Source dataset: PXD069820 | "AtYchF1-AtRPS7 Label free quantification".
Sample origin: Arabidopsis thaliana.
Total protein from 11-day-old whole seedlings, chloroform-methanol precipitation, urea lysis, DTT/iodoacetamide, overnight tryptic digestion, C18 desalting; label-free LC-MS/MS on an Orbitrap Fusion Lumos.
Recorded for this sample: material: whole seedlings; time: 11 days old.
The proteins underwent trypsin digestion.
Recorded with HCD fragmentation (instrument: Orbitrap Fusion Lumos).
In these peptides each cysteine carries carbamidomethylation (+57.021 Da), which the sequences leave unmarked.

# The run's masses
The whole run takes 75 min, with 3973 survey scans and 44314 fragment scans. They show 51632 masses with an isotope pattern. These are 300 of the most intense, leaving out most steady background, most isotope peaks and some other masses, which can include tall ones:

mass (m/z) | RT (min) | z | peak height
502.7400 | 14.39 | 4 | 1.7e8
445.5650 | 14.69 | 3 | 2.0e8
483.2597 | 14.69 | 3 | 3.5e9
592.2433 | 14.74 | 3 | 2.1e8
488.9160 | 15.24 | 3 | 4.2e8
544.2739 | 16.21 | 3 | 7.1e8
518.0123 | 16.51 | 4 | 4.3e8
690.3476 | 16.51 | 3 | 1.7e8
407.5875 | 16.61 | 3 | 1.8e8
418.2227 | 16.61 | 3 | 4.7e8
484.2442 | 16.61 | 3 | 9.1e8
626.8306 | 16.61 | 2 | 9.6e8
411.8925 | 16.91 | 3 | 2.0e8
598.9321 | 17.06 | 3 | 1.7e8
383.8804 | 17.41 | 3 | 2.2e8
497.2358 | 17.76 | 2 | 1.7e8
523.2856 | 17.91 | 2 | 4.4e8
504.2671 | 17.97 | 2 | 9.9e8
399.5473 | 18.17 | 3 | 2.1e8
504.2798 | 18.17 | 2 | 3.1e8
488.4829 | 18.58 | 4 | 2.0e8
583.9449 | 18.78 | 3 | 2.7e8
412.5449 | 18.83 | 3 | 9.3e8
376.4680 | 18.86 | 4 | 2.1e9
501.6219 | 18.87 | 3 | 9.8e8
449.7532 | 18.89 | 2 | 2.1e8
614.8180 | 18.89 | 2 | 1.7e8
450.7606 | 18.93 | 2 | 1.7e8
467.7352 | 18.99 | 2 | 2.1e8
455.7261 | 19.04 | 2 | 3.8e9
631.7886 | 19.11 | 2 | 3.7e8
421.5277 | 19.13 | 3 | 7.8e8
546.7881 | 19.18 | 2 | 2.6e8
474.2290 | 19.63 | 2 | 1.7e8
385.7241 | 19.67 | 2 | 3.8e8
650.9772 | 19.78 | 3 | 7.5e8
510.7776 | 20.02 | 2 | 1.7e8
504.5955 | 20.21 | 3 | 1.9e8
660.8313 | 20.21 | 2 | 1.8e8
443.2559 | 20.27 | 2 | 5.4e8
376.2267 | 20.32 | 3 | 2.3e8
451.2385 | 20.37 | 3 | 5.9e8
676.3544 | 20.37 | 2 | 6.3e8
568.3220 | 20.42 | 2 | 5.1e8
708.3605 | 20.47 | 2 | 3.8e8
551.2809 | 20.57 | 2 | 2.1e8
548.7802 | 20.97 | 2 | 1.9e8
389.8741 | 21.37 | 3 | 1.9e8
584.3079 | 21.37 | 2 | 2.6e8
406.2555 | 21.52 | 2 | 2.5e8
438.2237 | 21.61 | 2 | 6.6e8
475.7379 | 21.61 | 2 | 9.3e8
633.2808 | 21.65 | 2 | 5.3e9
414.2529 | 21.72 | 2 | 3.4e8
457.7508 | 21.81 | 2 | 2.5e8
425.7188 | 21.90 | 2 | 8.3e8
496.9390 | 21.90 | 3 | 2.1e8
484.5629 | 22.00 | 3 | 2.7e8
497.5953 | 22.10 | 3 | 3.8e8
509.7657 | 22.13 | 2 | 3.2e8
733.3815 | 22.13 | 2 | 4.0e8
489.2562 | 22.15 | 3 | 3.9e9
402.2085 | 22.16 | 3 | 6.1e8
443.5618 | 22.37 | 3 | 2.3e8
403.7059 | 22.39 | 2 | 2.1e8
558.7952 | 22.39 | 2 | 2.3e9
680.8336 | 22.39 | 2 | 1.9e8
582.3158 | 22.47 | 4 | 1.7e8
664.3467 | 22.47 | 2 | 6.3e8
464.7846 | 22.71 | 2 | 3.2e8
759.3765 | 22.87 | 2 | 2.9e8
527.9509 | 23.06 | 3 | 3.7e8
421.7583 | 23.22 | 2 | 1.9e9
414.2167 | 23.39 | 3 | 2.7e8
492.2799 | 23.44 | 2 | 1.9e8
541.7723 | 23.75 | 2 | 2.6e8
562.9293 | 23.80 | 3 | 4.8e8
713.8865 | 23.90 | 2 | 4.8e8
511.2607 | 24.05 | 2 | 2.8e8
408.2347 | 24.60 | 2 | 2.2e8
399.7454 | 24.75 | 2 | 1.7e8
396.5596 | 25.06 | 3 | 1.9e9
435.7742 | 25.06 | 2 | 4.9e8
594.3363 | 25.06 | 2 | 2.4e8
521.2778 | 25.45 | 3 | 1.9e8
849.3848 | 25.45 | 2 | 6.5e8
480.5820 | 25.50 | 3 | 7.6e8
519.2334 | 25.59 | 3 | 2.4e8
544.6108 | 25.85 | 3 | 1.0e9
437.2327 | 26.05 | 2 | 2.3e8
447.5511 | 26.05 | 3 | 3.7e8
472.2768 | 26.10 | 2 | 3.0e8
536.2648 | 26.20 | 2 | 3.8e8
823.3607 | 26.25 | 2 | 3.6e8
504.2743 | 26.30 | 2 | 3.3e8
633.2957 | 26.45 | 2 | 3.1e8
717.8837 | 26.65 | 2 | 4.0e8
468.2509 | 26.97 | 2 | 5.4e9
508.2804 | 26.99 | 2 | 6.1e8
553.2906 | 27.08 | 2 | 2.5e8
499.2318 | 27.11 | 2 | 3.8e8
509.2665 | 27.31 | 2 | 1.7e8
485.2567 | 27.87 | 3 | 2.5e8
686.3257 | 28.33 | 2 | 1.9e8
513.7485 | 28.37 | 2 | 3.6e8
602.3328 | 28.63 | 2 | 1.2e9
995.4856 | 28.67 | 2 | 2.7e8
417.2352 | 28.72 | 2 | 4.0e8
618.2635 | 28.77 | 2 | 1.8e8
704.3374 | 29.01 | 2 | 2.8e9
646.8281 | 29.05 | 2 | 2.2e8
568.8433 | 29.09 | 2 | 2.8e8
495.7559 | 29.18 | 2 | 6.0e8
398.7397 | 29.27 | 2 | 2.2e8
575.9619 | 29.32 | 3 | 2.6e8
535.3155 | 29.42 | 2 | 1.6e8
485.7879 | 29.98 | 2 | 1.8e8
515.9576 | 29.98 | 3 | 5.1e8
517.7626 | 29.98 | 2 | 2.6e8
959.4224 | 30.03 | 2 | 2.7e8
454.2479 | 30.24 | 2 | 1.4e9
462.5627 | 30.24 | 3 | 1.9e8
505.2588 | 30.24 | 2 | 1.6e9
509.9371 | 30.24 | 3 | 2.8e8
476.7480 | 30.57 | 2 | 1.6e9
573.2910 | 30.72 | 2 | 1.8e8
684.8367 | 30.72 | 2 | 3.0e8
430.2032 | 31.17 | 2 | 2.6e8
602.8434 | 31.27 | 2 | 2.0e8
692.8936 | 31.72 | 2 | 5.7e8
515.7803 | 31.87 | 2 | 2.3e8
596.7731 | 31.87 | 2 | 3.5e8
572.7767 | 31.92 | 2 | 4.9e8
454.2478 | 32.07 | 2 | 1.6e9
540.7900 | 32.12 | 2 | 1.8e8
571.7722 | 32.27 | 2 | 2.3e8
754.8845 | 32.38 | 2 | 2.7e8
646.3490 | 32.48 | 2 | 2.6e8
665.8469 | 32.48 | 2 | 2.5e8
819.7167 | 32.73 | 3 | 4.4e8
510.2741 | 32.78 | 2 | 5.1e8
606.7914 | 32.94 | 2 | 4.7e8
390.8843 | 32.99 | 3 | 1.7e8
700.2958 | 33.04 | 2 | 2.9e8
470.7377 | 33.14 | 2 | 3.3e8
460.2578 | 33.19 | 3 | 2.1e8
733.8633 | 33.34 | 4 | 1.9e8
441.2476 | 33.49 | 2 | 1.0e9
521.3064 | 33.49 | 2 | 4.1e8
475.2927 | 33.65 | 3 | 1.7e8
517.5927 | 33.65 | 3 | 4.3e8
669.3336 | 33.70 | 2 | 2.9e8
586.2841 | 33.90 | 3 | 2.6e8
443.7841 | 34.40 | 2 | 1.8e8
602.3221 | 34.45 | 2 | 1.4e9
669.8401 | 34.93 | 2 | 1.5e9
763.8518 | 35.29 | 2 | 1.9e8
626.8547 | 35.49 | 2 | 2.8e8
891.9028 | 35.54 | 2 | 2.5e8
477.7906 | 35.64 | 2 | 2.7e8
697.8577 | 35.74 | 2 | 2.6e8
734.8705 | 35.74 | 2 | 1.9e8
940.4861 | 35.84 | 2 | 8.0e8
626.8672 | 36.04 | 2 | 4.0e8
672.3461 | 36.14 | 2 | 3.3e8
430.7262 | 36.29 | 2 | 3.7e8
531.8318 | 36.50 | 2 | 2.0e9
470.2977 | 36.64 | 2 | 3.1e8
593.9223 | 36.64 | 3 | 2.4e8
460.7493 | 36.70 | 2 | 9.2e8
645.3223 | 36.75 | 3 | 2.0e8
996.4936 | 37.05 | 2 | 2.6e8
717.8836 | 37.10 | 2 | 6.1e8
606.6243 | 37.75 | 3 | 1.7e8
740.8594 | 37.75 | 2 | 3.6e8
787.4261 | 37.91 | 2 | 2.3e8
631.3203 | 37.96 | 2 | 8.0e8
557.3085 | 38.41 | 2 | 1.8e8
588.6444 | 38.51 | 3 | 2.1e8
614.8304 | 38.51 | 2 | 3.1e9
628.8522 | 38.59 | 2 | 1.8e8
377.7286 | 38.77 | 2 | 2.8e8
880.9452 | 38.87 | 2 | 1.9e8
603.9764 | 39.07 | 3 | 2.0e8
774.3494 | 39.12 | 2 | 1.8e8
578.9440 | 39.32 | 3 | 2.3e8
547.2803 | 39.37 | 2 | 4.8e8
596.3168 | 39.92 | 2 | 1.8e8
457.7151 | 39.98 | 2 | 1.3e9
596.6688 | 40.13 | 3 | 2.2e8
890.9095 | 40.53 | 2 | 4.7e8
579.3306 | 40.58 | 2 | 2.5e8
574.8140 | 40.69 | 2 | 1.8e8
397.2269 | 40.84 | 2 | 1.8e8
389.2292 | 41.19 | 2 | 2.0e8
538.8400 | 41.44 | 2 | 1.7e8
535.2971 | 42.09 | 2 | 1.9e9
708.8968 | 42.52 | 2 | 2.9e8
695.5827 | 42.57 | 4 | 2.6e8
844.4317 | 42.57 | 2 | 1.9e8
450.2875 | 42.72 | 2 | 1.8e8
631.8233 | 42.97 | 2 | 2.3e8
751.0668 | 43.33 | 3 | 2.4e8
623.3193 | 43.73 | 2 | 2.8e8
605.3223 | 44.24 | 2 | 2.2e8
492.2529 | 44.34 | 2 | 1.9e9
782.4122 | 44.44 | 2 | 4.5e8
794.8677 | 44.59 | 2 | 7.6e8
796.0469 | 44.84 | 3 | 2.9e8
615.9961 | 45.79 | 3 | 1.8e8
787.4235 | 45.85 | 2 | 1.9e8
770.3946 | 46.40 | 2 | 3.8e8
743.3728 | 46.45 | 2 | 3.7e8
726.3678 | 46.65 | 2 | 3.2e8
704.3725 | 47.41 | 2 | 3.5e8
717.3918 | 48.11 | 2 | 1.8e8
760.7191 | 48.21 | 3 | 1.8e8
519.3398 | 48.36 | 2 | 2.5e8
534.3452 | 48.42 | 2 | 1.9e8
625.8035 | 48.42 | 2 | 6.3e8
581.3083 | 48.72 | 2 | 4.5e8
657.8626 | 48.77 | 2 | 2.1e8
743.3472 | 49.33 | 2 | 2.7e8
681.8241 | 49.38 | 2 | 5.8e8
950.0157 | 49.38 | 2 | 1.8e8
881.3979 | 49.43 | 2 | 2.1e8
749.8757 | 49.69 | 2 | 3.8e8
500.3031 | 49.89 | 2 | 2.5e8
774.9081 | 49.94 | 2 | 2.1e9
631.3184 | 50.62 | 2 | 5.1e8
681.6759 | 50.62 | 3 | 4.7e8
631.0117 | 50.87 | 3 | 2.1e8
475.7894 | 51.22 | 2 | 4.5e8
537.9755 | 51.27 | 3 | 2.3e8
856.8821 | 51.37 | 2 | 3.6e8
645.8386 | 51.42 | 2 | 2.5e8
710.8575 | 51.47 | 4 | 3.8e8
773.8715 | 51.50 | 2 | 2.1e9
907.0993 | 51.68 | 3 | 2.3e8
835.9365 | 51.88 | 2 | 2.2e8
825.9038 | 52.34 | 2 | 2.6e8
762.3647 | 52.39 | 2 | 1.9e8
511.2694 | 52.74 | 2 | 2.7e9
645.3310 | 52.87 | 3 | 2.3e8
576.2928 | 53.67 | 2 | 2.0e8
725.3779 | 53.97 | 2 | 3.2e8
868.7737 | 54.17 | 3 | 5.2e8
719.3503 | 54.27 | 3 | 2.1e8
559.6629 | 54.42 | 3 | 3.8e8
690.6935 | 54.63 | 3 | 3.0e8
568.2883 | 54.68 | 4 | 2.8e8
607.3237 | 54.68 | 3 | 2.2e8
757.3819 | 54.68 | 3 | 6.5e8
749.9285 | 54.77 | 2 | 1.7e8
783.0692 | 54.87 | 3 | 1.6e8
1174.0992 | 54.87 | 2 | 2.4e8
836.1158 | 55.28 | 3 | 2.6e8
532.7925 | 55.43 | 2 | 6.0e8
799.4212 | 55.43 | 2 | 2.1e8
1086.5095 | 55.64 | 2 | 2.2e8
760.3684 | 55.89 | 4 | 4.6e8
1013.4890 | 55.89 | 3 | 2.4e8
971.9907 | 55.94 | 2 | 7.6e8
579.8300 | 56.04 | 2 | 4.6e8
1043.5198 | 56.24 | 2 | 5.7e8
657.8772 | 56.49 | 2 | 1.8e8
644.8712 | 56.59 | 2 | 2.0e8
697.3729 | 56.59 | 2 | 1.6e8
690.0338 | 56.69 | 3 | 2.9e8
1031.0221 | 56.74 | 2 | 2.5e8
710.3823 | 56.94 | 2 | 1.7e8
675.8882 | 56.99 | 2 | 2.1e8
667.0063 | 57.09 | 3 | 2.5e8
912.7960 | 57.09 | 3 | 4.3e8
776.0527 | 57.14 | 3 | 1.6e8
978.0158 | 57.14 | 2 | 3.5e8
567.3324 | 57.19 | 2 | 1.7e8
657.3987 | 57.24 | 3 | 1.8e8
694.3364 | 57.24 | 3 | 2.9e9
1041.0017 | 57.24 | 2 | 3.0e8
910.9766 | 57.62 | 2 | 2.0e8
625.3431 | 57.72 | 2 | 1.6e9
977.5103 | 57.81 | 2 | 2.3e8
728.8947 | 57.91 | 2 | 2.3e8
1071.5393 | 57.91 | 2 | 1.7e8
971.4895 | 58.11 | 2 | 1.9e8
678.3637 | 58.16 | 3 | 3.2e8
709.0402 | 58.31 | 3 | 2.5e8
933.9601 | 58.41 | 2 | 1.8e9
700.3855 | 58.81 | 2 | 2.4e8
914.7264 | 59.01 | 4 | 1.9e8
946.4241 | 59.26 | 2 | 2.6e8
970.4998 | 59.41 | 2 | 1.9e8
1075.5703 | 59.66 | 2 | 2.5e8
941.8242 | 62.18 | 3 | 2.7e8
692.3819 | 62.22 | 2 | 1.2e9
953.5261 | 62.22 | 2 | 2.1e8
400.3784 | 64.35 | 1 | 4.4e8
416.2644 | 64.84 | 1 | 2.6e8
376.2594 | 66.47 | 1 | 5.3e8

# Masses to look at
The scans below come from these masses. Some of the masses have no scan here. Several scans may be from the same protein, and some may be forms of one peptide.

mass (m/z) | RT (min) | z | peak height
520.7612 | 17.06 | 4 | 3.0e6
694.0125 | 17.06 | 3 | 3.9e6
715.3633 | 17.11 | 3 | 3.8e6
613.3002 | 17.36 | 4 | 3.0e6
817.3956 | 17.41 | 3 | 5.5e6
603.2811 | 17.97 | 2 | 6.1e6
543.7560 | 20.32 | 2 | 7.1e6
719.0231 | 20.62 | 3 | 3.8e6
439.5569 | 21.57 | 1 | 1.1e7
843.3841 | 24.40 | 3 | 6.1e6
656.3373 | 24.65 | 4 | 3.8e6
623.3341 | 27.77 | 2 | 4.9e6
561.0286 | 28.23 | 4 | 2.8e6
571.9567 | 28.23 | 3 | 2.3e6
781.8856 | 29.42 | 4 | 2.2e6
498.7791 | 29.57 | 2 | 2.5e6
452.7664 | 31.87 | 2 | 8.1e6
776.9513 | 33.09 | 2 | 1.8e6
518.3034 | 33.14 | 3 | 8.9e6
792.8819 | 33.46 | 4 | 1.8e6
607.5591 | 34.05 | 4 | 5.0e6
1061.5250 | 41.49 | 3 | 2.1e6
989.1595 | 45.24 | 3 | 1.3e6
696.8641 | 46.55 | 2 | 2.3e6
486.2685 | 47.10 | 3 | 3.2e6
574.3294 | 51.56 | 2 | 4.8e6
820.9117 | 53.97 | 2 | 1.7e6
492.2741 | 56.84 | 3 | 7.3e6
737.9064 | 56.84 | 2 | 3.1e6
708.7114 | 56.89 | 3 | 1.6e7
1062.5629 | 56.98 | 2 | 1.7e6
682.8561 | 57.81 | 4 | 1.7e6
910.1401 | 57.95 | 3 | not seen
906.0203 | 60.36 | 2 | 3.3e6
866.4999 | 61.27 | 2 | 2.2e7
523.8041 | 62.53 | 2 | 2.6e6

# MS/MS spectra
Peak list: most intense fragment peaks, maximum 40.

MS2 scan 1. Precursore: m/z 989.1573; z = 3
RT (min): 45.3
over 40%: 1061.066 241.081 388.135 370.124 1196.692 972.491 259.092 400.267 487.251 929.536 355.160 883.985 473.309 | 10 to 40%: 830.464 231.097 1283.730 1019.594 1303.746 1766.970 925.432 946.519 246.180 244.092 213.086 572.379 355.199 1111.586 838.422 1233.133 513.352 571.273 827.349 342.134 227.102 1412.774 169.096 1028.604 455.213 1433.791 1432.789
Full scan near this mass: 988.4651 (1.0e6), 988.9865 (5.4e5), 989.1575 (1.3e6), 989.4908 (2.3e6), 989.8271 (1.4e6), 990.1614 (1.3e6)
Possible identities:
  EEEIDQTPAGEPEKESPAVVEEVGAVVK [99%]
Source protein: Neurofilament protein-like protein (At3g05900, F4J9K9)
Ion assignments:
mz,ion
169.10,internal PA
227.10,internal EP
231.10,a2
241.08,b2-H2O
244.09,internal DQ
246.18,y2
259.09,b2
355.16,internal PAGE
355.20,internal PEK
370.12,b3-H2O
388.14,b3
473.31,y5
571.27,internal PEKES
572.38,y6
827.35,b7-H2O
830.46,y8
883.99,y17 2+
929.54,y9
1028.60,y10
1061.07,y21 2+
1111.59,y22 2+
1196.69,y12
1233.13,y24 2+
1283.73,y13
1412.77,y14
1766.97,y17

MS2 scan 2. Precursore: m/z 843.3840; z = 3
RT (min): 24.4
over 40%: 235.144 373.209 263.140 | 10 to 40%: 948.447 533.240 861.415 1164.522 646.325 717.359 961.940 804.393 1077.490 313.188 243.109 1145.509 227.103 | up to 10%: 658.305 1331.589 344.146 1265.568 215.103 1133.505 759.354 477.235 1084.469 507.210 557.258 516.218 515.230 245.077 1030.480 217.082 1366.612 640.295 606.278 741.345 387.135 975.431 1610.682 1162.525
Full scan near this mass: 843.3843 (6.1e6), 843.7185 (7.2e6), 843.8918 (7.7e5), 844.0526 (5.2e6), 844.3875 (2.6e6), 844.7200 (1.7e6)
Possible identities:
  YVVDEPSKDETTSESGSALCPEK [99%]
Source protein: Neurofilament protein-like protein (At3g05900, F4J9K9)
Ion assignments:
mz,ion
215.10,internal VD
217.08,internal SE
227.10,internal EP
235.14,a2
245.08,internal DE
263.14,b2
313.19,internal PSK
344.15,internal VDE
373.21,y3
387.14,internal CPE
477.24,b4
515.23,y4-H2O
516.22,y4-NH3
533.24,y4
557.26,internal PSKDE
606.28,b5
646.33,y5
658.31,internal PSKDET
717.36,y6
804.39,y7
861.42,y8
948.45,y9
961.94,y18 2+
1077.49,y10
1133.51,y21 2+
1145.51,b10-NH3
1162.53,b10
1164.52,y11
1265.57,y12
1366.61,y13
1610.68,y15

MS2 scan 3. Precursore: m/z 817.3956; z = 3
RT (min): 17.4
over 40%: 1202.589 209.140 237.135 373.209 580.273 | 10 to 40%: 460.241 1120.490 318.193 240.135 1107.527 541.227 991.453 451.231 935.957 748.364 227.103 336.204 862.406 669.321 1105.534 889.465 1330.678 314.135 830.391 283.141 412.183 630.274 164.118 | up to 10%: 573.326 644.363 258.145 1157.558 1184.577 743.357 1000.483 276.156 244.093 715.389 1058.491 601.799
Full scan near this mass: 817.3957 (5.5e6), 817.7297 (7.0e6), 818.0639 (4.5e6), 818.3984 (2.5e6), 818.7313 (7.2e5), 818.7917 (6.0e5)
Possible identities:
  HVVDEPANEEKPSESSAALSPEK [99%]
Source protein: Neurofilament protein-like protein (At3g05900, F4J9K9)
Ion assignments:
mz,ion
209.14,a2
227.10,internal EP
237.14,b2
244.09,internal NE
258.15,y2-H2O
276.16,y2
283.14,internal PAN
314.14,internal PSE
318.19,b3-H2O
336.20,b3
373.21,y3
412.18,internal EPAN
451.23,b4
460.24,y4
541.23,internal PANEE
573.33,y5
580.27,b5
601.80,y12 2+
644.36,y6
669.32,internal PANEEK
748.36,b7
862.41,b8
889.47,y9
935.96,y18 2+
991.45,b9
1000.48,y19 2+
1105.53,y11
1107.53,y21 2+
1120.49,b10
1184.58,y12-H2O
1202.59,y12
1330.68,y13

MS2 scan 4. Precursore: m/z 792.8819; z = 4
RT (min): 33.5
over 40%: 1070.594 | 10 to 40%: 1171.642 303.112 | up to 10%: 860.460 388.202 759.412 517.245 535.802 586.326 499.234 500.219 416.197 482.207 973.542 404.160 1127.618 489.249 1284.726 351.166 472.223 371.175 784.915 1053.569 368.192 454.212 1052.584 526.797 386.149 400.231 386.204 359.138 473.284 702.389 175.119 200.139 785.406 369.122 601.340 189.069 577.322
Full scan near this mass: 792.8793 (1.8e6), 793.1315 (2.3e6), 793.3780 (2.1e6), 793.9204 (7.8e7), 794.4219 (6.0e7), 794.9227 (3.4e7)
Possible identities:
  HFDGSEDNSLAATLSEKPSQTHMVVPSQR [60%]
Source protein: Trifunctional UDP-glucose 4,6-dehydratase/UDP-4-keto-6-deoxy-D-glucose 3,5-epimerase/UDP-4-keto-L-rhamnose-reductase RHM1 (RHM1, Q9SYM5), if the peptide is right
Ion assignments:
mz,ion
175.12,y1
586.33,y5

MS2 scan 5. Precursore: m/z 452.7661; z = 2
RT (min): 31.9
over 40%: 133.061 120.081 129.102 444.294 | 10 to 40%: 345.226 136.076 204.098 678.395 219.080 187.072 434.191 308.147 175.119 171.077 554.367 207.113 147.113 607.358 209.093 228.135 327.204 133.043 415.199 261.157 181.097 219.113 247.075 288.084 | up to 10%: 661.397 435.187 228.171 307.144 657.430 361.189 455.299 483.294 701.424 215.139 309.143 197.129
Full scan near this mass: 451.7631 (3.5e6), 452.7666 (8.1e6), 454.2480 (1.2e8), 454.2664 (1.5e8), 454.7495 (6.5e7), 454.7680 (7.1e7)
Possible identities:
  VKINVFAN [99%]
Source protein: Large ribosomal subunit protein bL9c (RPL9, P25864)
Ion assignments:
mz,ion
120.08,F immonium
133.06,y1
187.07,y2-NH3
204.10,y2
228.17,b2
327.20,internal INV
361.19,internal NVF
455.30,b4
554.37,b5

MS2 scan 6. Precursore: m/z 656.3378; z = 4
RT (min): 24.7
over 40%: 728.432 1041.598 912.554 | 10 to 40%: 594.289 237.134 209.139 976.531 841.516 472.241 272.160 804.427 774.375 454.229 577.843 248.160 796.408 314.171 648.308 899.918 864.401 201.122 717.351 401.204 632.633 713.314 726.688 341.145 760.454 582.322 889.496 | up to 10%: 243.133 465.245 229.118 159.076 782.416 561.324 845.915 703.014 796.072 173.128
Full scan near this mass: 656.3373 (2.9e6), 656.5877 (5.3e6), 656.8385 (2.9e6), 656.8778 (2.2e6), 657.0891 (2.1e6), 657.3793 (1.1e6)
Possible identities:
  HVVEEPLKDEQENVSEAKDVVTK [99%]
Source protein: Neurofilament protein-like protein (At3g05900, F4J9K9)
Ion assignments:
mz,ion
209.14,a2
237.13,b2
248.16,y2
272.16,y5-H2O 2+
314.17,internal DVV
465.25,b4
561.32,y5
594.29,b5
717.35,b12 2+
760.45,y7
774.38,b13 2+
796.07,y21 3+
796.41,y21 3+ iso1
804.43,b7
845.92,y15 2+
889.50,y8
976.53,y9
Likely also present: SAIEALPENLKK (2+, m/z 656.88): b2 159.08, b4 401.20, b5 472.24, y6 728.43, y7 841.52, y8 912.55, y9 1041.60

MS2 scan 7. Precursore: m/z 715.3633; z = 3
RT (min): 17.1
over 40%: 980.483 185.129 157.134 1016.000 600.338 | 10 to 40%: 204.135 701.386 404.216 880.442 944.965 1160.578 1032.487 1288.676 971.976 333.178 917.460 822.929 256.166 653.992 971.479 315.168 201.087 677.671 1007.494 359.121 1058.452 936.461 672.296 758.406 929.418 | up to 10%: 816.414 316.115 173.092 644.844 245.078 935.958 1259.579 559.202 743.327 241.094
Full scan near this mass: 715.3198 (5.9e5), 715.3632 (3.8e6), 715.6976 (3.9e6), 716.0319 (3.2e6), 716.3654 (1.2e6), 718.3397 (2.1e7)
Possible identities:
  LAAEDENIKKDTDTPVAEGK [99%]
Source protein: Neurofilament protein-like protein (At3g05900, F4J9K9)
Ion assignments:
mz,ion
157.13,a2
173.09,internal AE-CO
185.13,b2
201.09,internal AE
204.14,y2
245.08,internal ED
256.17,b3
315.17,y3-H2O
316.12,internal AED
333.18,y3
359.12,internal DEN
404.22,y4
600.34,y6
644.84,y12 2+
653.99,y18 3+
677.67,y19 3+
701.39,y7
743.33,b7
758.41,y14 2+
816.41,y8
822.93,y15 2+
880.44,y16 2+
917.46,y9
935.96,y17-H2O 2+
936.46,y17-H2O 2+ iso1
944.97,y17 2+
971.48,y18-H2O 2+
971.98,y18-NH3 2+
980.48,y18 2+
1007.49,y19-NH3 2+
1016.00,y19 2+
1032.49,y10
1160.58,y11
1288.68,y12

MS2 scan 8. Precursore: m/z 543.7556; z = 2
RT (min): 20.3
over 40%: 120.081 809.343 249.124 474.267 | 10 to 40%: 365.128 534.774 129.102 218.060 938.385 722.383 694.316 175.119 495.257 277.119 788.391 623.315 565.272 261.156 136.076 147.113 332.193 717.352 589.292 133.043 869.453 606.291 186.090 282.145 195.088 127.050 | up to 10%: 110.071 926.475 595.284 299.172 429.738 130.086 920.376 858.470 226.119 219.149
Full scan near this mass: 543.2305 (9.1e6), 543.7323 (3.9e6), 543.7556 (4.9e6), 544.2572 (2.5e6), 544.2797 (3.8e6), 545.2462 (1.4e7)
Possible identities:
  CGFVQYANK [99%]
Source protein: Polyadenylate-binding protein RBP45A (RBP45A, Q9FPJ8)
Ion assignments:
mz,ion
120.08,F immonium
129.10,y1-H2O
130.09,y1-NH3
133.04,a1
136.08,Y immonium
147.11,y1
186.09,internal AN
218.06,b2
261.16,y2
332.19,y3
365.13,b3
495.26,y4
606.29,y5-NH3
623.32,y5
722.38,y6
869.45,y7
926.48,y8
Likely also present: FEDENFER (2+, m/z 543.23): y1 175.12, b2 277.12, y4 565.27, y5 694.32, y6 809.34, y7 938.39

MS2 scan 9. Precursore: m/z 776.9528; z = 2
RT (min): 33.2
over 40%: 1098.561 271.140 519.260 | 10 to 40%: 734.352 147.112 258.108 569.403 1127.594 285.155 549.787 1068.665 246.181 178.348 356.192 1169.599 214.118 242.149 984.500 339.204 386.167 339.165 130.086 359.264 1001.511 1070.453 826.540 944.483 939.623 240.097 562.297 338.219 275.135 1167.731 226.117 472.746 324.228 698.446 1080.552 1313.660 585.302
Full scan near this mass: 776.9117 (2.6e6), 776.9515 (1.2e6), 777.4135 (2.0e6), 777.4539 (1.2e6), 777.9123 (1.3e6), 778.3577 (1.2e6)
Possible identities:
  GAEQVELKEPILVK [99%]
Source protein: Neurofilament protein-like protein (At3g05900, F4J9K9)
Ion assignments:
mz,ion
130.09,y1-NH3
147.11,y1
240.10,b3-H2O
246.18,y2
258.11,b3
324.23,internal PIL
359.26,y3
386.17,b4
569.40,y5
698.45,y6
826.54,y7
939.62,y8
984.50,b9
1068.67,y9
1167.73,y10
Likely also present: VNGIAPGPIGGTPGMSK (2+, m/z 776.91): b2 214.12, b3 271.14, y5 519.26, y8 734.35, y10 944.48, y11 1001.51, y12 1098.56, y13 1169.60

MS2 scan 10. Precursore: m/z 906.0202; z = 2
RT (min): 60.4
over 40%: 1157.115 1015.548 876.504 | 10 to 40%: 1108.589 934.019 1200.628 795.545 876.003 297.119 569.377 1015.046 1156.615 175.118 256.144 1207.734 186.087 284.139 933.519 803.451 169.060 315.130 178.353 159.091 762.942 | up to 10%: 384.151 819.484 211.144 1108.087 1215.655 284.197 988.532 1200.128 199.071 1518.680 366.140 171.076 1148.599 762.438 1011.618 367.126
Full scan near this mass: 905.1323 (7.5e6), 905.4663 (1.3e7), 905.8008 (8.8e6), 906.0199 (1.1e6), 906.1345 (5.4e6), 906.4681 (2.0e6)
Possible identities:
  VAILGAAGGIGQPLAMLMK [60%]
Source protein: Malate dehydrogenase 1, peroxisomal (PMDH1, O82399), if the peptide is right
Ion assignments:
mz,ion
284.20,b3
803.45,y7
988.53,y9
1215.66,y12
Likely also present: EGQSPWYDNLCRPVTDLLPLIAR (3+, m/z 905.13): y1 175.12, b3 315.13, y5 569.38, y7 795.55, y9 1011.62, y11 1207.73

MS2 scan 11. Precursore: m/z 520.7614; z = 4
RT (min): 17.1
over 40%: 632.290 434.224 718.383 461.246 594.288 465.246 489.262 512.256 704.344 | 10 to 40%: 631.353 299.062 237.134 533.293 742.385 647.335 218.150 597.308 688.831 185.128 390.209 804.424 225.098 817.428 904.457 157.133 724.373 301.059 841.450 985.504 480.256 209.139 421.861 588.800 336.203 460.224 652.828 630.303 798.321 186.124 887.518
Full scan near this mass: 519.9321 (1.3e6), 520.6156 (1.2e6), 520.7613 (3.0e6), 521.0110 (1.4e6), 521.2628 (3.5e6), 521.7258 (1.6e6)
Compared with scan 6, this peptide measures about 542.31 Da lighter. Shared peaks include scan 6's b2, b4, b5 and b7. Moved by the same mass: that scan's y7 to 218.15 (y2 here), y9 to 434.22 (y4 here).
Possible identities:
  HVVEEPLKDEQENVSEAK [99%]
Source protein: Neurofilament protein-like protein (At3g05900, F4J9K9)
Ion assignments:
mz,ion
209.14,a2
218.15,y2
237.13,b2
336.20,b3
434.22,y4
465.25,b4
533.29,y5
588.80,b10 2+
594.29,b5
630.30,y6-NH3
647.34,y6
652.83,b11 2+
804.42,b7

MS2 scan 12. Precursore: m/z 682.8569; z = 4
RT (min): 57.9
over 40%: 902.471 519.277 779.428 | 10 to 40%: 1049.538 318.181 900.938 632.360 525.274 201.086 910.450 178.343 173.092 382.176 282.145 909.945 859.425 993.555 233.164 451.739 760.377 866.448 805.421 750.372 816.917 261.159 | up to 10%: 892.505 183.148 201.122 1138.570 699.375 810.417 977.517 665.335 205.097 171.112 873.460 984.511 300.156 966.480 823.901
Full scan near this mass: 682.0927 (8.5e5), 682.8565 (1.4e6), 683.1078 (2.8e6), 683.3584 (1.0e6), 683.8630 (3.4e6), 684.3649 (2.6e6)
Possible identities:
  EAVAEYIAHPAHVEFATIFLGSLDK [90%]
Source protein: Stress-response A/B barrel domain-containing protein HS1 (HS1, Q9LUV2)
Ion assignments:
mz,ion
173.09,a2
201.09,b2
282.15,b3-H2O
300.16,b3
318.18,internal FLG
519.28,y5
632.36,y6
750.37,b14-H2O 2+
779.43,y7
810.42,y22 3+
823.90,b15-H2O 2+
859.43,b16-H2O 2+
892.51,y8
909.95,b17-H2O 2+
910.45,b17-H2O 2+ iso1
993.56,y9

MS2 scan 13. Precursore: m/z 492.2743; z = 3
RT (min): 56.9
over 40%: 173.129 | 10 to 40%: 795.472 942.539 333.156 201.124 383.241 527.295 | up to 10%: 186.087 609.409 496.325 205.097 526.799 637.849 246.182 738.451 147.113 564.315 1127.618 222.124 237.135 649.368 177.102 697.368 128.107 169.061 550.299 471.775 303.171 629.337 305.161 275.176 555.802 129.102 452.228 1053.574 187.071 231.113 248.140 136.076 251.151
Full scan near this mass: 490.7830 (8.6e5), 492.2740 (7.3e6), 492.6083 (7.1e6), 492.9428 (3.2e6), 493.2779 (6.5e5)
Possible identities:
  SIFGQFGELLHVK [99%]
Source protein: Polyadenylate-binding protein RBP45A (RBP45A, Q9FPJ8)
Ion assignments:
mz,ion
129.10,y1-H2O
147.11,y1
169.06,internal GE-H2O
173.13,a2
177.10,internal FG-CO
186.09,internal GQ
187.07,internal GE
201.12,b2
205.10,internal FG
237.14,internal HV
246.18,y2
251.15,internal LH
333.16,internal FGQ
383.24,y3
471.78,y8 2+
496.33,y4
526.80,y9-H2O 2+
527.30,y9-NH3 2+
555.80,y10-NH3 2+
564.32,y10 2+
609.41,y5
629.34,y11-NH3 2+
637.85,y11 2+
738.45,y6
795.47,y7
942.54,y8
1053.57,y9-NH3
1127.62,y10

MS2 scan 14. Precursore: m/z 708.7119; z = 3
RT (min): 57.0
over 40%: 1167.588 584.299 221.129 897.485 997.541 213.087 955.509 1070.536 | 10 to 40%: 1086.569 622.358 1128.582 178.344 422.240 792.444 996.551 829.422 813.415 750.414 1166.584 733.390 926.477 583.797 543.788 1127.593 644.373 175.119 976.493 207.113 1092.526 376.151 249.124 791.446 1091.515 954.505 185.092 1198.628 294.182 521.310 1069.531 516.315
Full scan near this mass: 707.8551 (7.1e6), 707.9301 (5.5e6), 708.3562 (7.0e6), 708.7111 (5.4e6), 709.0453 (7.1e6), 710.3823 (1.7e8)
Possible identities:
  VKEEAQQLAMVFQTVGAFK [99%]
Source protein: Large ribosomal subunit protein bL9c (RPL9, P25864)
Ion assignments:
mz,ion
294.18,y2
422.24,y4
521.31,y5
622.36,y6
733.39,y7-NH3
750.41,y7
813.42,b7
897.49,y8
996.55,y9
997.54,b9
1127.59,y10
1128.58,b10
1198.63,y11
Likely also present: TFPDYFQVLER (2+, m/z 707.86): y1 175.12, b2 249.12, y4 516.32, y5 644.37, y6 791.45, y7 954.51, y8 1069.53, y9 1166.58

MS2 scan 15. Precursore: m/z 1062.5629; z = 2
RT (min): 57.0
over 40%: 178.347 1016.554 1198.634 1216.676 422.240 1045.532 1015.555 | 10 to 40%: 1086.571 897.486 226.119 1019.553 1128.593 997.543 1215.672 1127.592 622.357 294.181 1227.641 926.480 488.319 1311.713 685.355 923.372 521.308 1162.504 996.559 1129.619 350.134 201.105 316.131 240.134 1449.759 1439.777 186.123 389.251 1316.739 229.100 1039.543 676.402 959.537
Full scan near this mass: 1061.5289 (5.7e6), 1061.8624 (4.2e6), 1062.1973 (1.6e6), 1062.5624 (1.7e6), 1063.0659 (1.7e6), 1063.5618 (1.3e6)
The same neutral mass as scan 14, at another charge and at about the same time. Shared peaks include that scan's y2, y4, y5, y6, y8, y9, y10 and y11.
Possible identities:
  VKEEAQQLAMVFQTVGAFK [99%]
Source protein: Large ribosomal subunit protein bL9c (RPL9, P25864)
Ion assignments:
mz,ion
294.18,y2
422.24,y4
521.31,y5
622.36,y6
685.36,b6
897.49,y8
926.48,b8
996.56,y9
997.54,b9
1127.59,y10
1128.59,b10
1198.63,y11
1227.64,b11
1311.71,y12
1439.78,y13

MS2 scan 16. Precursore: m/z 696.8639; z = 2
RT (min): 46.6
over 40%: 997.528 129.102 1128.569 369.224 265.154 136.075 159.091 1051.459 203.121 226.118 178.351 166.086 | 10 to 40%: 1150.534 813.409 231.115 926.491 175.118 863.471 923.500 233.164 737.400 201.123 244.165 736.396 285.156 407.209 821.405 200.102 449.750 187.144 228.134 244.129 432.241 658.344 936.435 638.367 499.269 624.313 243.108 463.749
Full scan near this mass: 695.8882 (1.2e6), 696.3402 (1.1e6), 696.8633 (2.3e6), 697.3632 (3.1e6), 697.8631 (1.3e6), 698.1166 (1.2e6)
Against scan 15, this peptide measures about 731.40 Da lighter. The peaks in common include that scan's b8, b9 and b10. Moved by the same mass: scan 15's y8 to 166.09 (y1 here), y9 to 265.15 (y2 here).
Possible identities:
  VKEEAQQLAMVF [85%]
Source protein: Large ribosomal subunit protein bL9c (RPL9, P25864)
Ion assignments:
mz,ion
166.09,y1
265.15,y2
407.21,b7 2+
463.75,b8 2+
499.27,b9 2+
813.41,b7
926.49,b8
997.53,b9
1128.57,b10

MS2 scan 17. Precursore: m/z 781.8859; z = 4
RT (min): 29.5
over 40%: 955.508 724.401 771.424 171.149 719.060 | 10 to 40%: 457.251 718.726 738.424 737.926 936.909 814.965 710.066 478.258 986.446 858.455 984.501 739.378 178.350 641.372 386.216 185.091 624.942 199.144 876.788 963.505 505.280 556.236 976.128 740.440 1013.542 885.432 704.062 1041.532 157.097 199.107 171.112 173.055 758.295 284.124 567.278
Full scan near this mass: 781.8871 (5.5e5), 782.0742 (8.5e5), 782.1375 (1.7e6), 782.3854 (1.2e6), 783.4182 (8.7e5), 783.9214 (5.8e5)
Possible identities:
  VVPTNQDSDTEPKKETEGDVPSPADVIEK [60%]
Source protein: Neurofilament protein-like protein (At3g05900, F4J9K9), if the peptide is right
Ion assignments:
mz,ion
171.15,a2
199.14,b2
284.12,internal PAD
386.22,y7 2+
478.26,y9 2+
556.24,internal PTNQD
567.28,internal PSPADV
771.42,y7
858.46,y8
885.43,b16 2+
955.51,y9
976.13,y27 3+

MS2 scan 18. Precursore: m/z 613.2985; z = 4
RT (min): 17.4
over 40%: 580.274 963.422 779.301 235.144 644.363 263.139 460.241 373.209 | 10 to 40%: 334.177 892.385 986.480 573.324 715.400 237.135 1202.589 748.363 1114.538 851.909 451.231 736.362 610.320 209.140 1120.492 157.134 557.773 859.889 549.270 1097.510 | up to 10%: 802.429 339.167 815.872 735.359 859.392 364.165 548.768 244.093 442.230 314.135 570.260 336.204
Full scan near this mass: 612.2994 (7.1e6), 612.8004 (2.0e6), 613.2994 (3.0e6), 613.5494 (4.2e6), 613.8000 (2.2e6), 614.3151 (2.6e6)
The same neutral mass as scan 3, in a different charge state and at about the same time. Shared peaks include that scan's b5, b7, b10, y3, y4, y5, y6 and y12.
Possible identities:
  HVVDEPANEEKPSESSAALSPEK [99%]
Source protein: Neurofilament protein-like protein (At3g05900, F4J9K9)
Ion assignments:
mz,ion
209.14,a2
237.14,b2
244.09,internal NE
314.14,internal PSE
336.20,b3
339.17,b6 2+
373.21,y3
442.23,y4-H2O
451.23,b4
460.24,y4
573.32,y5
580.27,b5
644.36,y6
715.40,y7
748.36,b7
802.43,y8
815.87,b15-H2O 2+
851.91,y16 2+
859.39,b16-H2O 2+
859.89,b16-H2O 2+ iso1
1120.49,b10
1202.59,y12
Likely also present: YVAIGNEDCGK (2+, m/z 613.28): b2 263.14, b3 334.18, y3 364.17, y7 779.30, y8 892.39, y9 963.42

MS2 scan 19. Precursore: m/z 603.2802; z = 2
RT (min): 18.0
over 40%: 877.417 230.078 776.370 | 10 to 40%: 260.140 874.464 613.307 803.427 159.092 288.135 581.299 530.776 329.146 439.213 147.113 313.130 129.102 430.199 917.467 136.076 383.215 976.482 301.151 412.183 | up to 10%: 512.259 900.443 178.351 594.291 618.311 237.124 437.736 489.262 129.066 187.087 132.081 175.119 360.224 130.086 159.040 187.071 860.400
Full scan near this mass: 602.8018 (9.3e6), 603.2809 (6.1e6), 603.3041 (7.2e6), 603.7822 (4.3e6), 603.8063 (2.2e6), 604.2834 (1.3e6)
Possible identities:
  [Carbamyl]-DAVTYTEHAR [85%]
Source protein: Histone H4 (At1g07660, P59259)
Ion assignments:
mz,ion
136.08,Y immonium
159.04,b1
175.12,y1
230.08,b2
301.15,a3
329.15,b3
383.22,y3
412.18,b4-H2O
430.20,b4
439.21,y7 2+
512.26,y4
613.31,y5
776.37,y6
877.42,y7
976.48,y8

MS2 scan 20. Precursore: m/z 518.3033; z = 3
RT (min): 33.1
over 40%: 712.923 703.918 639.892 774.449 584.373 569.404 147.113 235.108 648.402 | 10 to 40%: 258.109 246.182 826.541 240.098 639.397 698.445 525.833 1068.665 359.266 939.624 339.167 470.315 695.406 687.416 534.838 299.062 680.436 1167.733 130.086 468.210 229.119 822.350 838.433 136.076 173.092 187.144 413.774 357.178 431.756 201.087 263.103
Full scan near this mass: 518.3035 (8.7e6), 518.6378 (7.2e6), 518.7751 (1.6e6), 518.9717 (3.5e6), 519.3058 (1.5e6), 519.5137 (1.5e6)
The same neutral mass as scan 9, in a different charge state and at about the same time. Recurring here: that scan's y2, y3, y5, y6, y7, y8, y9 and y10.
Possible identities:
  GAEQVELKEPILVK [99%]
Source protein: Neurofilament protein-like protein (At3g05900, F4J9K9)
Ion assignments:
mz,ion
130.09,y1-NH3
147.11,y1
173.09,internal AE-CO
201.09,internal AE
229.12,internal VE
240.10,b3-H2O
246.18,y2
258.11,b3
339.17,internal EQV-H2O
357.18,internal EQV
359.27,y3
413.77,y7 2+
468.21,b5-NH3
470.32,y8 2+
525.83,y9-H2O 2+
534.84,y9 2+
569.40,y5
584.37,y10 2+
639.40,y11-H2O 2+
639.89,y11-NH3 2+
648.40,y11 2+
680.44,y6-H2O
698.45,y6
703.92,y12-H2O 2+
712.92,y12 2+
826.54,y7
838.43,b8-NH3
939.62,y8
1068.67,y9
1167.73,y10

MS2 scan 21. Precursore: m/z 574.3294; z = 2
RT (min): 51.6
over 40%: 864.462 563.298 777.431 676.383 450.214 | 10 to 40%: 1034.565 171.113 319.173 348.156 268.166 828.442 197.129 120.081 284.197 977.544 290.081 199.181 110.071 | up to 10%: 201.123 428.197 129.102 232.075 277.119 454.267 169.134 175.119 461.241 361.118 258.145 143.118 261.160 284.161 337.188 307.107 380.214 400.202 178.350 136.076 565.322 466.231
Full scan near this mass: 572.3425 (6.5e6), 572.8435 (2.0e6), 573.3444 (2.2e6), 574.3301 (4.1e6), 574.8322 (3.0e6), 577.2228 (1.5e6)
Possible identities:
  LGLSTLIMGSR [99%]
Source protein: hypothetical protein (AT9943_LOCUS960, A0A7G2DQ29)
Ion assignments:
mz,ion
143.12,a2
171.11,b2
175.12,y1
201.12,internal LS
258.15,internal GLS
284.20,b3
319.17,y3
380.21,y7-H2O 2+
450.21,y4
454.27,b5-H2O
563.30,y5
565.32,p-H2O 2+
676.38,y6
777.43,y7
864.46,y8
977.54,y9
1034.57,y10

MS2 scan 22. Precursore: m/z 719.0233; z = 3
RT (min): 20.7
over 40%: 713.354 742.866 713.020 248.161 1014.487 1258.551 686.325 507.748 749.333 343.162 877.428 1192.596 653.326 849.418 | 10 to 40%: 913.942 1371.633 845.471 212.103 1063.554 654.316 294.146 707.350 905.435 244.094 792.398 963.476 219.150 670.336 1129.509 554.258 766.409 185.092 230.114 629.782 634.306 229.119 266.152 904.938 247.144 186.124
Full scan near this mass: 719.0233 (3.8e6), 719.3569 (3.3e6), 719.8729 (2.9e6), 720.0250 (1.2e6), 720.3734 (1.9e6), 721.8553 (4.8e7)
Possible identities:
  QTVENVLIEDHKDQEETK [99%]
Source protein: Neurofilament protein-like protein (At3g05900, F4J9K9)
Ion assignments:
mz,ion
212.10,b2-H2O
229.12,internal VE
230.11,b2
244.09,internal EN
248.16,y2
343.16,internal VEN
507.75,y8 2+
554.26,b5-H2O
629.78,y10 2+
634.31,y5
653.33,b6-H2O
654.32,b6-NH3
686.33,y11 2+
713.02,p-H2O 3+
713.35,p-NH3 3+
742.87,y12 2+
749.33,y6
766.41,b7-H2O
792.40,y13 2+
849.42,y14 2+
877.43,y7
904.94,y15-H2O 2+
905.44,y15-NH3 2+
913.94,y15 2+
963.48,y16 2+
1014.49,y8
1129.51,y9
1258.55,y10
1371.63,y11

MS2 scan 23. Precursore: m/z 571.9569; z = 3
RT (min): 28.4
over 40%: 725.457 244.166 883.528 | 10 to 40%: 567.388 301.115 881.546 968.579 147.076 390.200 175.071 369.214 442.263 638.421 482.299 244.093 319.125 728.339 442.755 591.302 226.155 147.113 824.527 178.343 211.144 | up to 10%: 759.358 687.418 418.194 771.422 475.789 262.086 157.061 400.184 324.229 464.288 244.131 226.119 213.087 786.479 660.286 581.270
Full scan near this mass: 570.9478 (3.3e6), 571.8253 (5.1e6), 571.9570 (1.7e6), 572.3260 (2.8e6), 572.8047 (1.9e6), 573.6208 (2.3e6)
Possible identities:
  KETEGDVPSPADVIEK [90%]
Source protein: Neurofilament protein-like protein (At3g05900, F4J9K9)
Ion assignments:
mz,ion
147.11,y1
660.29,b6
759.36,b7
771.42,y7
Likely also present: SSSGVSAPLIPK (2+, m/z 571.83): b2 175.07, y2 244.17, b4 319.13, b5 418.19, y5 567.39, y6 638.42, y7 725.46, y8 824.53, y9 881.55, y10 968.58

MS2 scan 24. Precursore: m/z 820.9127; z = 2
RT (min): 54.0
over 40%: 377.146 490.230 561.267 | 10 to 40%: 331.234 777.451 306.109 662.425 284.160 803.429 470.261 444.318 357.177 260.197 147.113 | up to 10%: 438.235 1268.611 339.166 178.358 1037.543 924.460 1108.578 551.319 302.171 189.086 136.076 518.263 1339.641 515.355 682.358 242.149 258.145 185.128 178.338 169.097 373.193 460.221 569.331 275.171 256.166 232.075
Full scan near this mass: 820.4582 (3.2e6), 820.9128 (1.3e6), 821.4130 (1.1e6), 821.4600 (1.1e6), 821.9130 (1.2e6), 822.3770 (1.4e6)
Possible identities:
  STLACALNQMLYQK [99%]
Source protein: Adenylyl-sulfate kinase 1, chloroplastic (APK1, Q43295)
Ion assignments:
mz,ion
136.08,Y immonium
147.11,y1
189.09,b2
258.15,y2-NH3
275.17,y2
284.16,b3-H2O
302.17,b3
438.24,y3
551.32,y4
682.36,y5
924.46,y7
1037.54,y8
1108.58,y9
1268.61,y10
1339.64,y11

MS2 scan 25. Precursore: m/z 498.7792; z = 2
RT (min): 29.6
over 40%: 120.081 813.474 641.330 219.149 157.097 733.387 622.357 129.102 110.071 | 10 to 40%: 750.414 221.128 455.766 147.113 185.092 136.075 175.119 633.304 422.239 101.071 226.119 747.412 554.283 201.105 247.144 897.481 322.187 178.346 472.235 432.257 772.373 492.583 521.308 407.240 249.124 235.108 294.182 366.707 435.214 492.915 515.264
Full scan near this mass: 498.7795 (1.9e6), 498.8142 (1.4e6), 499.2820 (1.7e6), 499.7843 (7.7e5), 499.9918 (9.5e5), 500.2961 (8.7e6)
Against scan 15, the neutral mass is about 1127.57 Da lighter. Shared peaks include that scan's y2, y4, y5, y6 and y8.
Possible identities:
  VFQTVGAFK [99%]
Source protein: Large ribosomal subunit protein bL9c (RPL9, P25864)
Ion assignments:
mz,ion
101.07,Q immonium
120.08,F immonium
129.10,y1-H2O
147.11,y1
219.15,a2
247.14,b2
294.18,y2
366.71,y7-H2O 2+
422.24,y4
521.31,y5
622.36,y6
733.39,y7-NH3
750.41,y7
897.48,y8

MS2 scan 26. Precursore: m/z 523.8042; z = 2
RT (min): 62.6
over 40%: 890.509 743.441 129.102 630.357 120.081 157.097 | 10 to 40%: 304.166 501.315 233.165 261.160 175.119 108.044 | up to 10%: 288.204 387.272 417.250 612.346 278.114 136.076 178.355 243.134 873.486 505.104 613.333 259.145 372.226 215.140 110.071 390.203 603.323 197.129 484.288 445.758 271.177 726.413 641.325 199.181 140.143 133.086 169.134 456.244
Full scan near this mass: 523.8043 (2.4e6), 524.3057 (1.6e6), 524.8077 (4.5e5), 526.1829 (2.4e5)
Possible identities:
  [Carbamyl]-IFLENVIR [90%]
Source protein: Histone H4 (At1g07660, P59259)
Ion assignments:
mz,ion
120.08,F immonium
129.10,a1
157.10,b1
175.12,y1
215.14,internal LE-CO
233.17,internal FL-CO
243.13,internal LE
261.16,internal FL
271.18,y2-NH3
288.20,y2
304.17,b2
372.23,y6 2+
387.27,y3
390.20,internal FLE
417.25,b3
445.76,y7 2+
456.24,internal LENV
484.29,y4-NH3
501.32,y4
612.35,y5-H2O
613.33,y5-NH3
630.36,y5
726.41,y6-NH3
743.44,y6
873.49,y7-NH3
890.51,y7

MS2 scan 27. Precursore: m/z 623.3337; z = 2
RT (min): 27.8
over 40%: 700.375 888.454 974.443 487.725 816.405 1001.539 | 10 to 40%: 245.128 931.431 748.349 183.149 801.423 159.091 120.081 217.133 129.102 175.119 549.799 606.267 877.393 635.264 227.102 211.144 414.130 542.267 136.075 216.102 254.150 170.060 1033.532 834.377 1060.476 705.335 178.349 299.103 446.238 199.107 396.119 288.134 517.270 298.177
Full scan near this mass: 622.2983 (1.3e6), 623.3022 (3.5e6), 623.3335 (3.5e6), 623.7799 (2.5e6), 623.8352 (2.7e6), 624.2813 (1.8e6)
Possible identities:
  FPISTPTAGAQR [99%]
Source protein: hypothetical protein (AT9943_LOCUS960, A0A7G2DQ29)
Ion assignments:
mz,ion
120.08,F immonium
175.12,y1
217.13,a2
245.13,b2
298.18,internal PIS
549.80,y11 2+
700.38,y7
801.42,y8
888.45,y9
1001.54,y10
Likely also present: NRDGVYEPDFEKLER (3+, m/z 622.97): b5 542.27, b6 705.34, b7 834.38, b8 931.43, y8 1033.53

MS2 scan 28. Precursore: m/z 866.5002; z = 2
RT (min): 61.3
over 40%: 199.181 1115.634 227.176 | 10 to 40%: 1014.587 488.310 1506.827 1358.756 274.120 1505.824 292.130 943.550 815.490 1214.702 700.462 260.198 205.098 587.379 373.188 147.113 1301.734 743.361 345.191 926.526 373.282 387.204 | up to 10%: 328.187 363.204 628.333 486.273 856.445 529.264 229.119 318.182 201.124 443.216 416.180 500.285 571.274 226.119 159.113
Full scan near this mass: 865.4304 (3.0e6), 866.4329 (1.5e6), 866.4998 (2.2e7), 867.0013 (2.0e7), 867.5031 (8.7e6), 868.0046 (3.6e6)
Possible identities:
  LIFGSVTAQDLVDIIK [99%]
Source protein: Large ribosomal subunit protein bL9c (RPL9, P25864)
Ion assignments:
mz,ion
147.11,y1
199.18,a2
201.12,internal VT
205.10,internal FG
227.18,b2
229.12,internal DL
260.20,y2
274.12,internal FGS-H2O
292.13,internal FGS
318.18,internal IFG
328.19,internal DLV
373.28,y3
416.18,internal TAQD
443.22,internal DLVD
488.31,y4
500.29,b5-H2O
587.38,y5
700.46,y6
815.49,y7
926.53,y8-NH3
943.55,y8
1014.59,y9
1115.63,y10
1214.70,y11
1301.73,y12
1358.76,y13
1505.82,y14
1506.83,y14 iso1

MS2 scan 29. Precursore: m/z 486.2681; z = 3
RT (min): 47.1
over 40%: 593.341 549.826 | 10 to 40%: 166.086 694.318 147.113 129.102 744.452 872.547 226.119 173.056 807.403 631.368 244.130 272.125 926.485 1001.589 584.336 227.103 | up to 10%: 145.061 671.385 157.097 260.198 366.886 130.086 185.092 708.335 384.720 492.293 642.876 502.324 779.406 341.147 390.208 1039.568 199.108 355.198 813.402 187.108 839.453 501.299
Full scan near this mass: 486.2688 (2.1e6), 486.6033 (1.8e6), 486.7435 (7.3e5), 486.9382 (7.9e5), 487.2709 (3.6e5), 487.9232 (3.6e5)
Possible identities:
  DGVSPEKIEELIK [99%]
Source protein: Stress-response A/B barrel domain-containing protein HS1 (HS1, Q9LUV2)
Ion assignments:
mz,ion
129.10,y1-H2O
130.09,y1-NH3
145.06,a2
147.11,y1
157.10,internal GV
173.06,b2
185.09,internal SP
187.11,internal VS
199.11,internal PE-CO
227.10,internal PE
244.13,a3
260.20,y2
272.13,b3
341.15,b4-H2O
355.20,internal PEK
492.29,y8-H2O 2+
501.30,y8 2+
502.32,y4
549.83,y9 2+
584.34,y10-H2O 2+
593.34,y10 2+
631.37,y5
642.88,y11 2+
671.39,y12 2+
744.45,y6
872.55,y7
1001.59,y8

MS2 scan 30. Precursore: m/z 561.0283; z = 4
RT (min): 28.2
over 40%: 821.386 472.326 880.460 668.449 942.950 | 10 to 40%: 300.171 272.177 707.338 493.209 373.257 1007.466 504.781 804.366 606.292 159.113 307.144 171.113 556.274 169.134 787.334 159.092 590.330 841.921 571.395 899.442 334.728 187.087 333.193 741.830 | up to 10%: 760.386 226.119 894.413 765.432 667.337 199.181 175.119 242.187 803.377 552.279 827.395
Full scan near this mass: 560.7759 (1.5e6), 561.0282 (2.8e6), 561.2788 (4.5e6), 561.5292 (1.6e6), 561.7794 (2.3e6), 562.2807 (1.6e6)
Possible identities:
  LGSVSDYSVHHCACPVVVVR [99%]
Source protein: hypothetical protein (AT9943_LOCUS960, A0A7G2DQ29)
Ion assignments:
mz,ion
171.11,b2
175.12,y1
334.73,y6 2+
373.26,y3
472.33,y4
571.40,y5
667.34,y11 2+
668.45,y6
760.39,y13 2+
787.33,b14 2+
841.92,y14 2+
899.44,y15 2+
942.95,y16 2+
Likely also present: LWNTLGECK (2+, m/z 560.78): b2 300.17, y2 307.14, y4 493.21, y5 606.29, y6 707.34, y7 821.39, y8 1007.47

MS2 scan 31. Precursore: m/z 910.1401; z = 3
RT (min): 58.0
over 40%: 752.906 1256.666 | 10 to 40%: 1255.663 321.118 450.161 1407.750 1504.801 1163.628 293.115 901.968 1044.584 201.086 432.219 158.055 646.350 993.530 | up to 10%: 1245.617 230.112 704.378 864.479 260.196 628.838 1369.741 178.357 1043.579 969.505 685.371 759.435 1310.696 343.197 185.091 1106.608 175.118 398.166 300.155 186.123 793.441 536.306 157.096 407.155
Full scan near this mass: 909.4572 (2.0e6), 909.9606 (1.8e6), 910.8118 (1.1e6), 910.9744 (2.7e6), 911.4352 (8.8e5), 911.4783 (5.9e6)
Possible identities:
  EAVAEYIAHPAHVEFATIFLGSLDK [60%]
Source protein: Stress-response A/B barrel domain-containing protein HS1 (HS1, Q9LUV2), if the peptide is right
Ion assignments:
mz,ion
201.09,b2
300.16,b3
1255.66,y23-H2O 2+
Likely also present: QTSPPFGLEAGTVFELK (2+, m/z 910.98): b2 230.11, y2 260.20, y4 536.31, y7 793.44, y8 864.48, y9 993.53, y10 1106.61, y11 1163.63, y12 1310.70, y13 1407.75, y14 1504.80

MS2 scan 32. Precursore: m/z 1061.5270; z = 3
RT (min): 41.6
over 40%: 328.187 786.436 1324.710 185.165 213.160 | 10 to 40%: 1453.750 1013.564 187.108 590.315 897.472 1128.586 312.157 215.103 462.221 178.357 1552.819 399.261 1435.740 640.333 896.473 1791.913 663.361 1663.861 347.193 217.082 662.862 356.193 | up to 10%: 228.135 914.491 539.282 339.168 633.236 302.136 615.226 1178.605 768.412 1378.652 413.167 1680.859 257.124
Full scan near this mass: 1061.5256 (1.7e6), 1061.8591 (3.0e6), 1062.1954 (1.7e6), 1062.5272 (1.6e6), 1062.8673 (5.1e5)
Possible identities:
  IVDVSESTDEAEVQQVEPVDVQPVKDAEK [99%]
Source protein: Neurofilament protein-like protein (At3g05900, F4J9K9)
Ion assignments:
mz,ion
185.17,a2
187.11,internal VS
213.16,b2
215.10,internal VD
217.08,internal SE
228.14,internal VQ
257.12,internal QQ
302.14,internal DVS
312.16,internal PVD
328.19,b3
347.19,y3
356.19,internal VQQ
462.22,y4
539.28,internal PVDVQ
590.32,y5
640.33,internal PVKDAE
662.86,y12 2+
663.36,y12 2+ iso1
786.44,y7
896.47,y8-H2O
897.47,y8-NH3
914.49,y8
1013.56,y9
1128.59,y10
1324.71,y12
1378.65,y25 2+
1435.74,y13-H2O
1453.75,y13
1552.82,y14
1663.86,y15-NH3
1680.86,y15
1791.91,y16-NH3

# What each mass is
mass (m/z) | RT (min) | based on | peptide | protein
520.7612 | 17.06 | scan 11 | HVVEEPLKDEQENVSEAK | Neurofilament protein-like protein (F4J9K9)
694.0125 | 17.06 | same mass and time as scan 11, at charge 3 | HVVEEPLKDEQENVSEAK | Neurofilament protein-like protein (F4J9K9)
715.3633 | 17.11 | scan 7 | LAAEDENIKKDTDTPVAEGK | Neurofilament protein-like protein (F4J9K9)
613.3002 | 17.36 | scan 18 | HVVDEPANEEKPSESSAALSPEK | Neurofilament protein-like protein (F4J9K9)
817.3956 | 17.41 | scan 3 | HVVDEPANEEKPSESSAALSPEK | Neurofilament protein-like protein (F4J9K9)
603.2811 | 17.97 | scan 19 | [Carbamyl]-DAVTYTEHAR | At1g07660
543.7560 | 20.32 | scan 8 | CGFVQYANK | RBP45A
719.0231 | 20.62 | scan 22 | QTVENVLIEDHKDQEETK | Neurofilament protein-like protein (F4J9K9)
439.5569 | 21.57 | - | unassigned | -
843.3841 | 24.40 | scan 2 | YVVDEPSKDETTSESGSALCPEK | Neurofilament protein-like protein (F4J9K9)
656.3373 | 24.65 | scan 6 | HVVEEPLKDEQENVSEAKDVVTK | Neurofilament protein-like protein (F4J9K9)
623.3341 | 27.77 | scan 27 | FPISTPTAGAQR | hypothetical protein (A0A7G2DQ29)
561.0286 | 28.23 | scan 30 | LGSVSDYSVHHCACPVVVVR | hypothetical protein (A0A7G2DQ29)
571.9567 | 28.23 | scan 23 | KETEGDVPSPADVIEK | Neurofilament protein-like protein (F4J9K9)
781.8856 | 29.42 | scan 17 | VVPTNQDSDTEPKKETEGDVPSPADVIEK (uncertain) | Neurofilament protein-like protein (F4J9K9), if the peptide is right
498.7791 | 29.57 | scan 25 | VFQTVGAFK | RPL9
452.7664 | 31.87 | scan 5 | VKINVFAN | RPL9
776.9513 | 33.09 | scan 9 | GAEQVELKEPILVK | Neurofilament protein-like protein (F4J9K9)
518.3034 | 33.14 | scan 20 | GAEQVELKEPILVK | Neurofilament protein-like protein (F4J9K9)
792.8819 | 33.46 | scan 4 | HFDGSEDNSLAATLSEKPSQTHMVVPSQR (uncertain) | RHM1, if the peptide is right
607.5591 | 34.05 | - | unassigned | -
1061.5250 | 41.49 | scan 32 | IVDVSESTDEAEVQQVEPVDVQPVKDAEK | Neurofilament protein-like protein (F4J9K9)
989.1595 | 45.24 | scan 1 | EEEIDQTPAGEPEKESPAVVEEVGAVVK | Neurofilament protein-like protein (F4J9K9)
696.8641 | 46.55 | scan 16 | VKEEAQQLAMVF | RPL9
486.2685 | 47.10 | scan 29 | DGVSPEKIEELIK | HS1
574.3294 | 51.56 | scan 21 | LGLSTLIMGSR | hypothetical protein (A0A7G2DQ29)
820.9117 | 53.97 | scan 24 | STLACALNQMLYQK | APK1
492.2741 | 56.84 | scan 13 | SIFGQFGELLHVK | RBP45A
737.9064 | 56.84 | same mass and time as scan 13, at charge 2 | SIFGQFGELLHVK | RBP45A
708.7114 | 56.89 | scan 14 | VKEEAQQLAMVFQTVGAFK | RPL9
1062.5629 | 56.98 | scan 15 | VKEEAQQLAMVFQTVGAFK | RPL9
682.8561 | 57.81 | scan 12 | EAVAEYIAHPAHVEFATIFLGSLDK | HS1
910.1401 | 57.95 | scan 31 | EAVAEYIAHPAHVEFATIFLGSLDK (uncertain) | HS1, if the peptide is right
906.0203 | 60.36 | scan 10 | VAILGAAGGIGQPLAMLMK (uncertain) | PMDH1, if the peptide is right
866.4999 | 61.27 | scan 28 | LIFGSVTAQDLVDIIK | RPL9
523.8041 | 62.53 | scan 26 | [Carbamyl]-IFLENVIR | At1g07660

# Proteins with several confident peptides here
- Scans 1, 2, 3, 6, 7, 9, 11, 18, 20, 22, 23 and 32: 10 peptides of Neurofilament protein-like protein (At3g05900, F4J9K9). These scans cover residues 56-83, 99-112, 132-178, 354-376, 412-434, 506-521 and 528-570 of its 673 residues. Scan 17 may belong here too.
- Scans 5, 14, 15, 16, 25 and 28: 5 peptides of Large ribosomal subunit protein bL9c (RPL9, P25864). These scans cover residues 110-128, 138-153 and 190-197 of its 197 residues.
- Scans 8 and 13: 2 peptides of Polyadenylate-binding protein RBP45A (RBP45A, Q9FPJ8). These scans cover residues 278-290 and 297-305 of its 387 residues.
- Scans 12 and 29: 2 peptides of Stress-response A/B barrel domain-containing protein HS1 (HS1, Q9LUV2). These scans cover residues 18-30 and 72-96 of its 109 residues. Scan 31 may belong here too.
- Scans 19 and 26: 2 peptides of Histone H4 (At1g07660, P59259). These scans cover residues 61-78 of its 103 residues.
- Scans 21, 27 and 30: 3 peptides of hypothetical protein (AT9943_LOCUS960, A0A7G2DQ29). These scans cover residues 343-354, 467-477 and 490-509 of its 558 residues.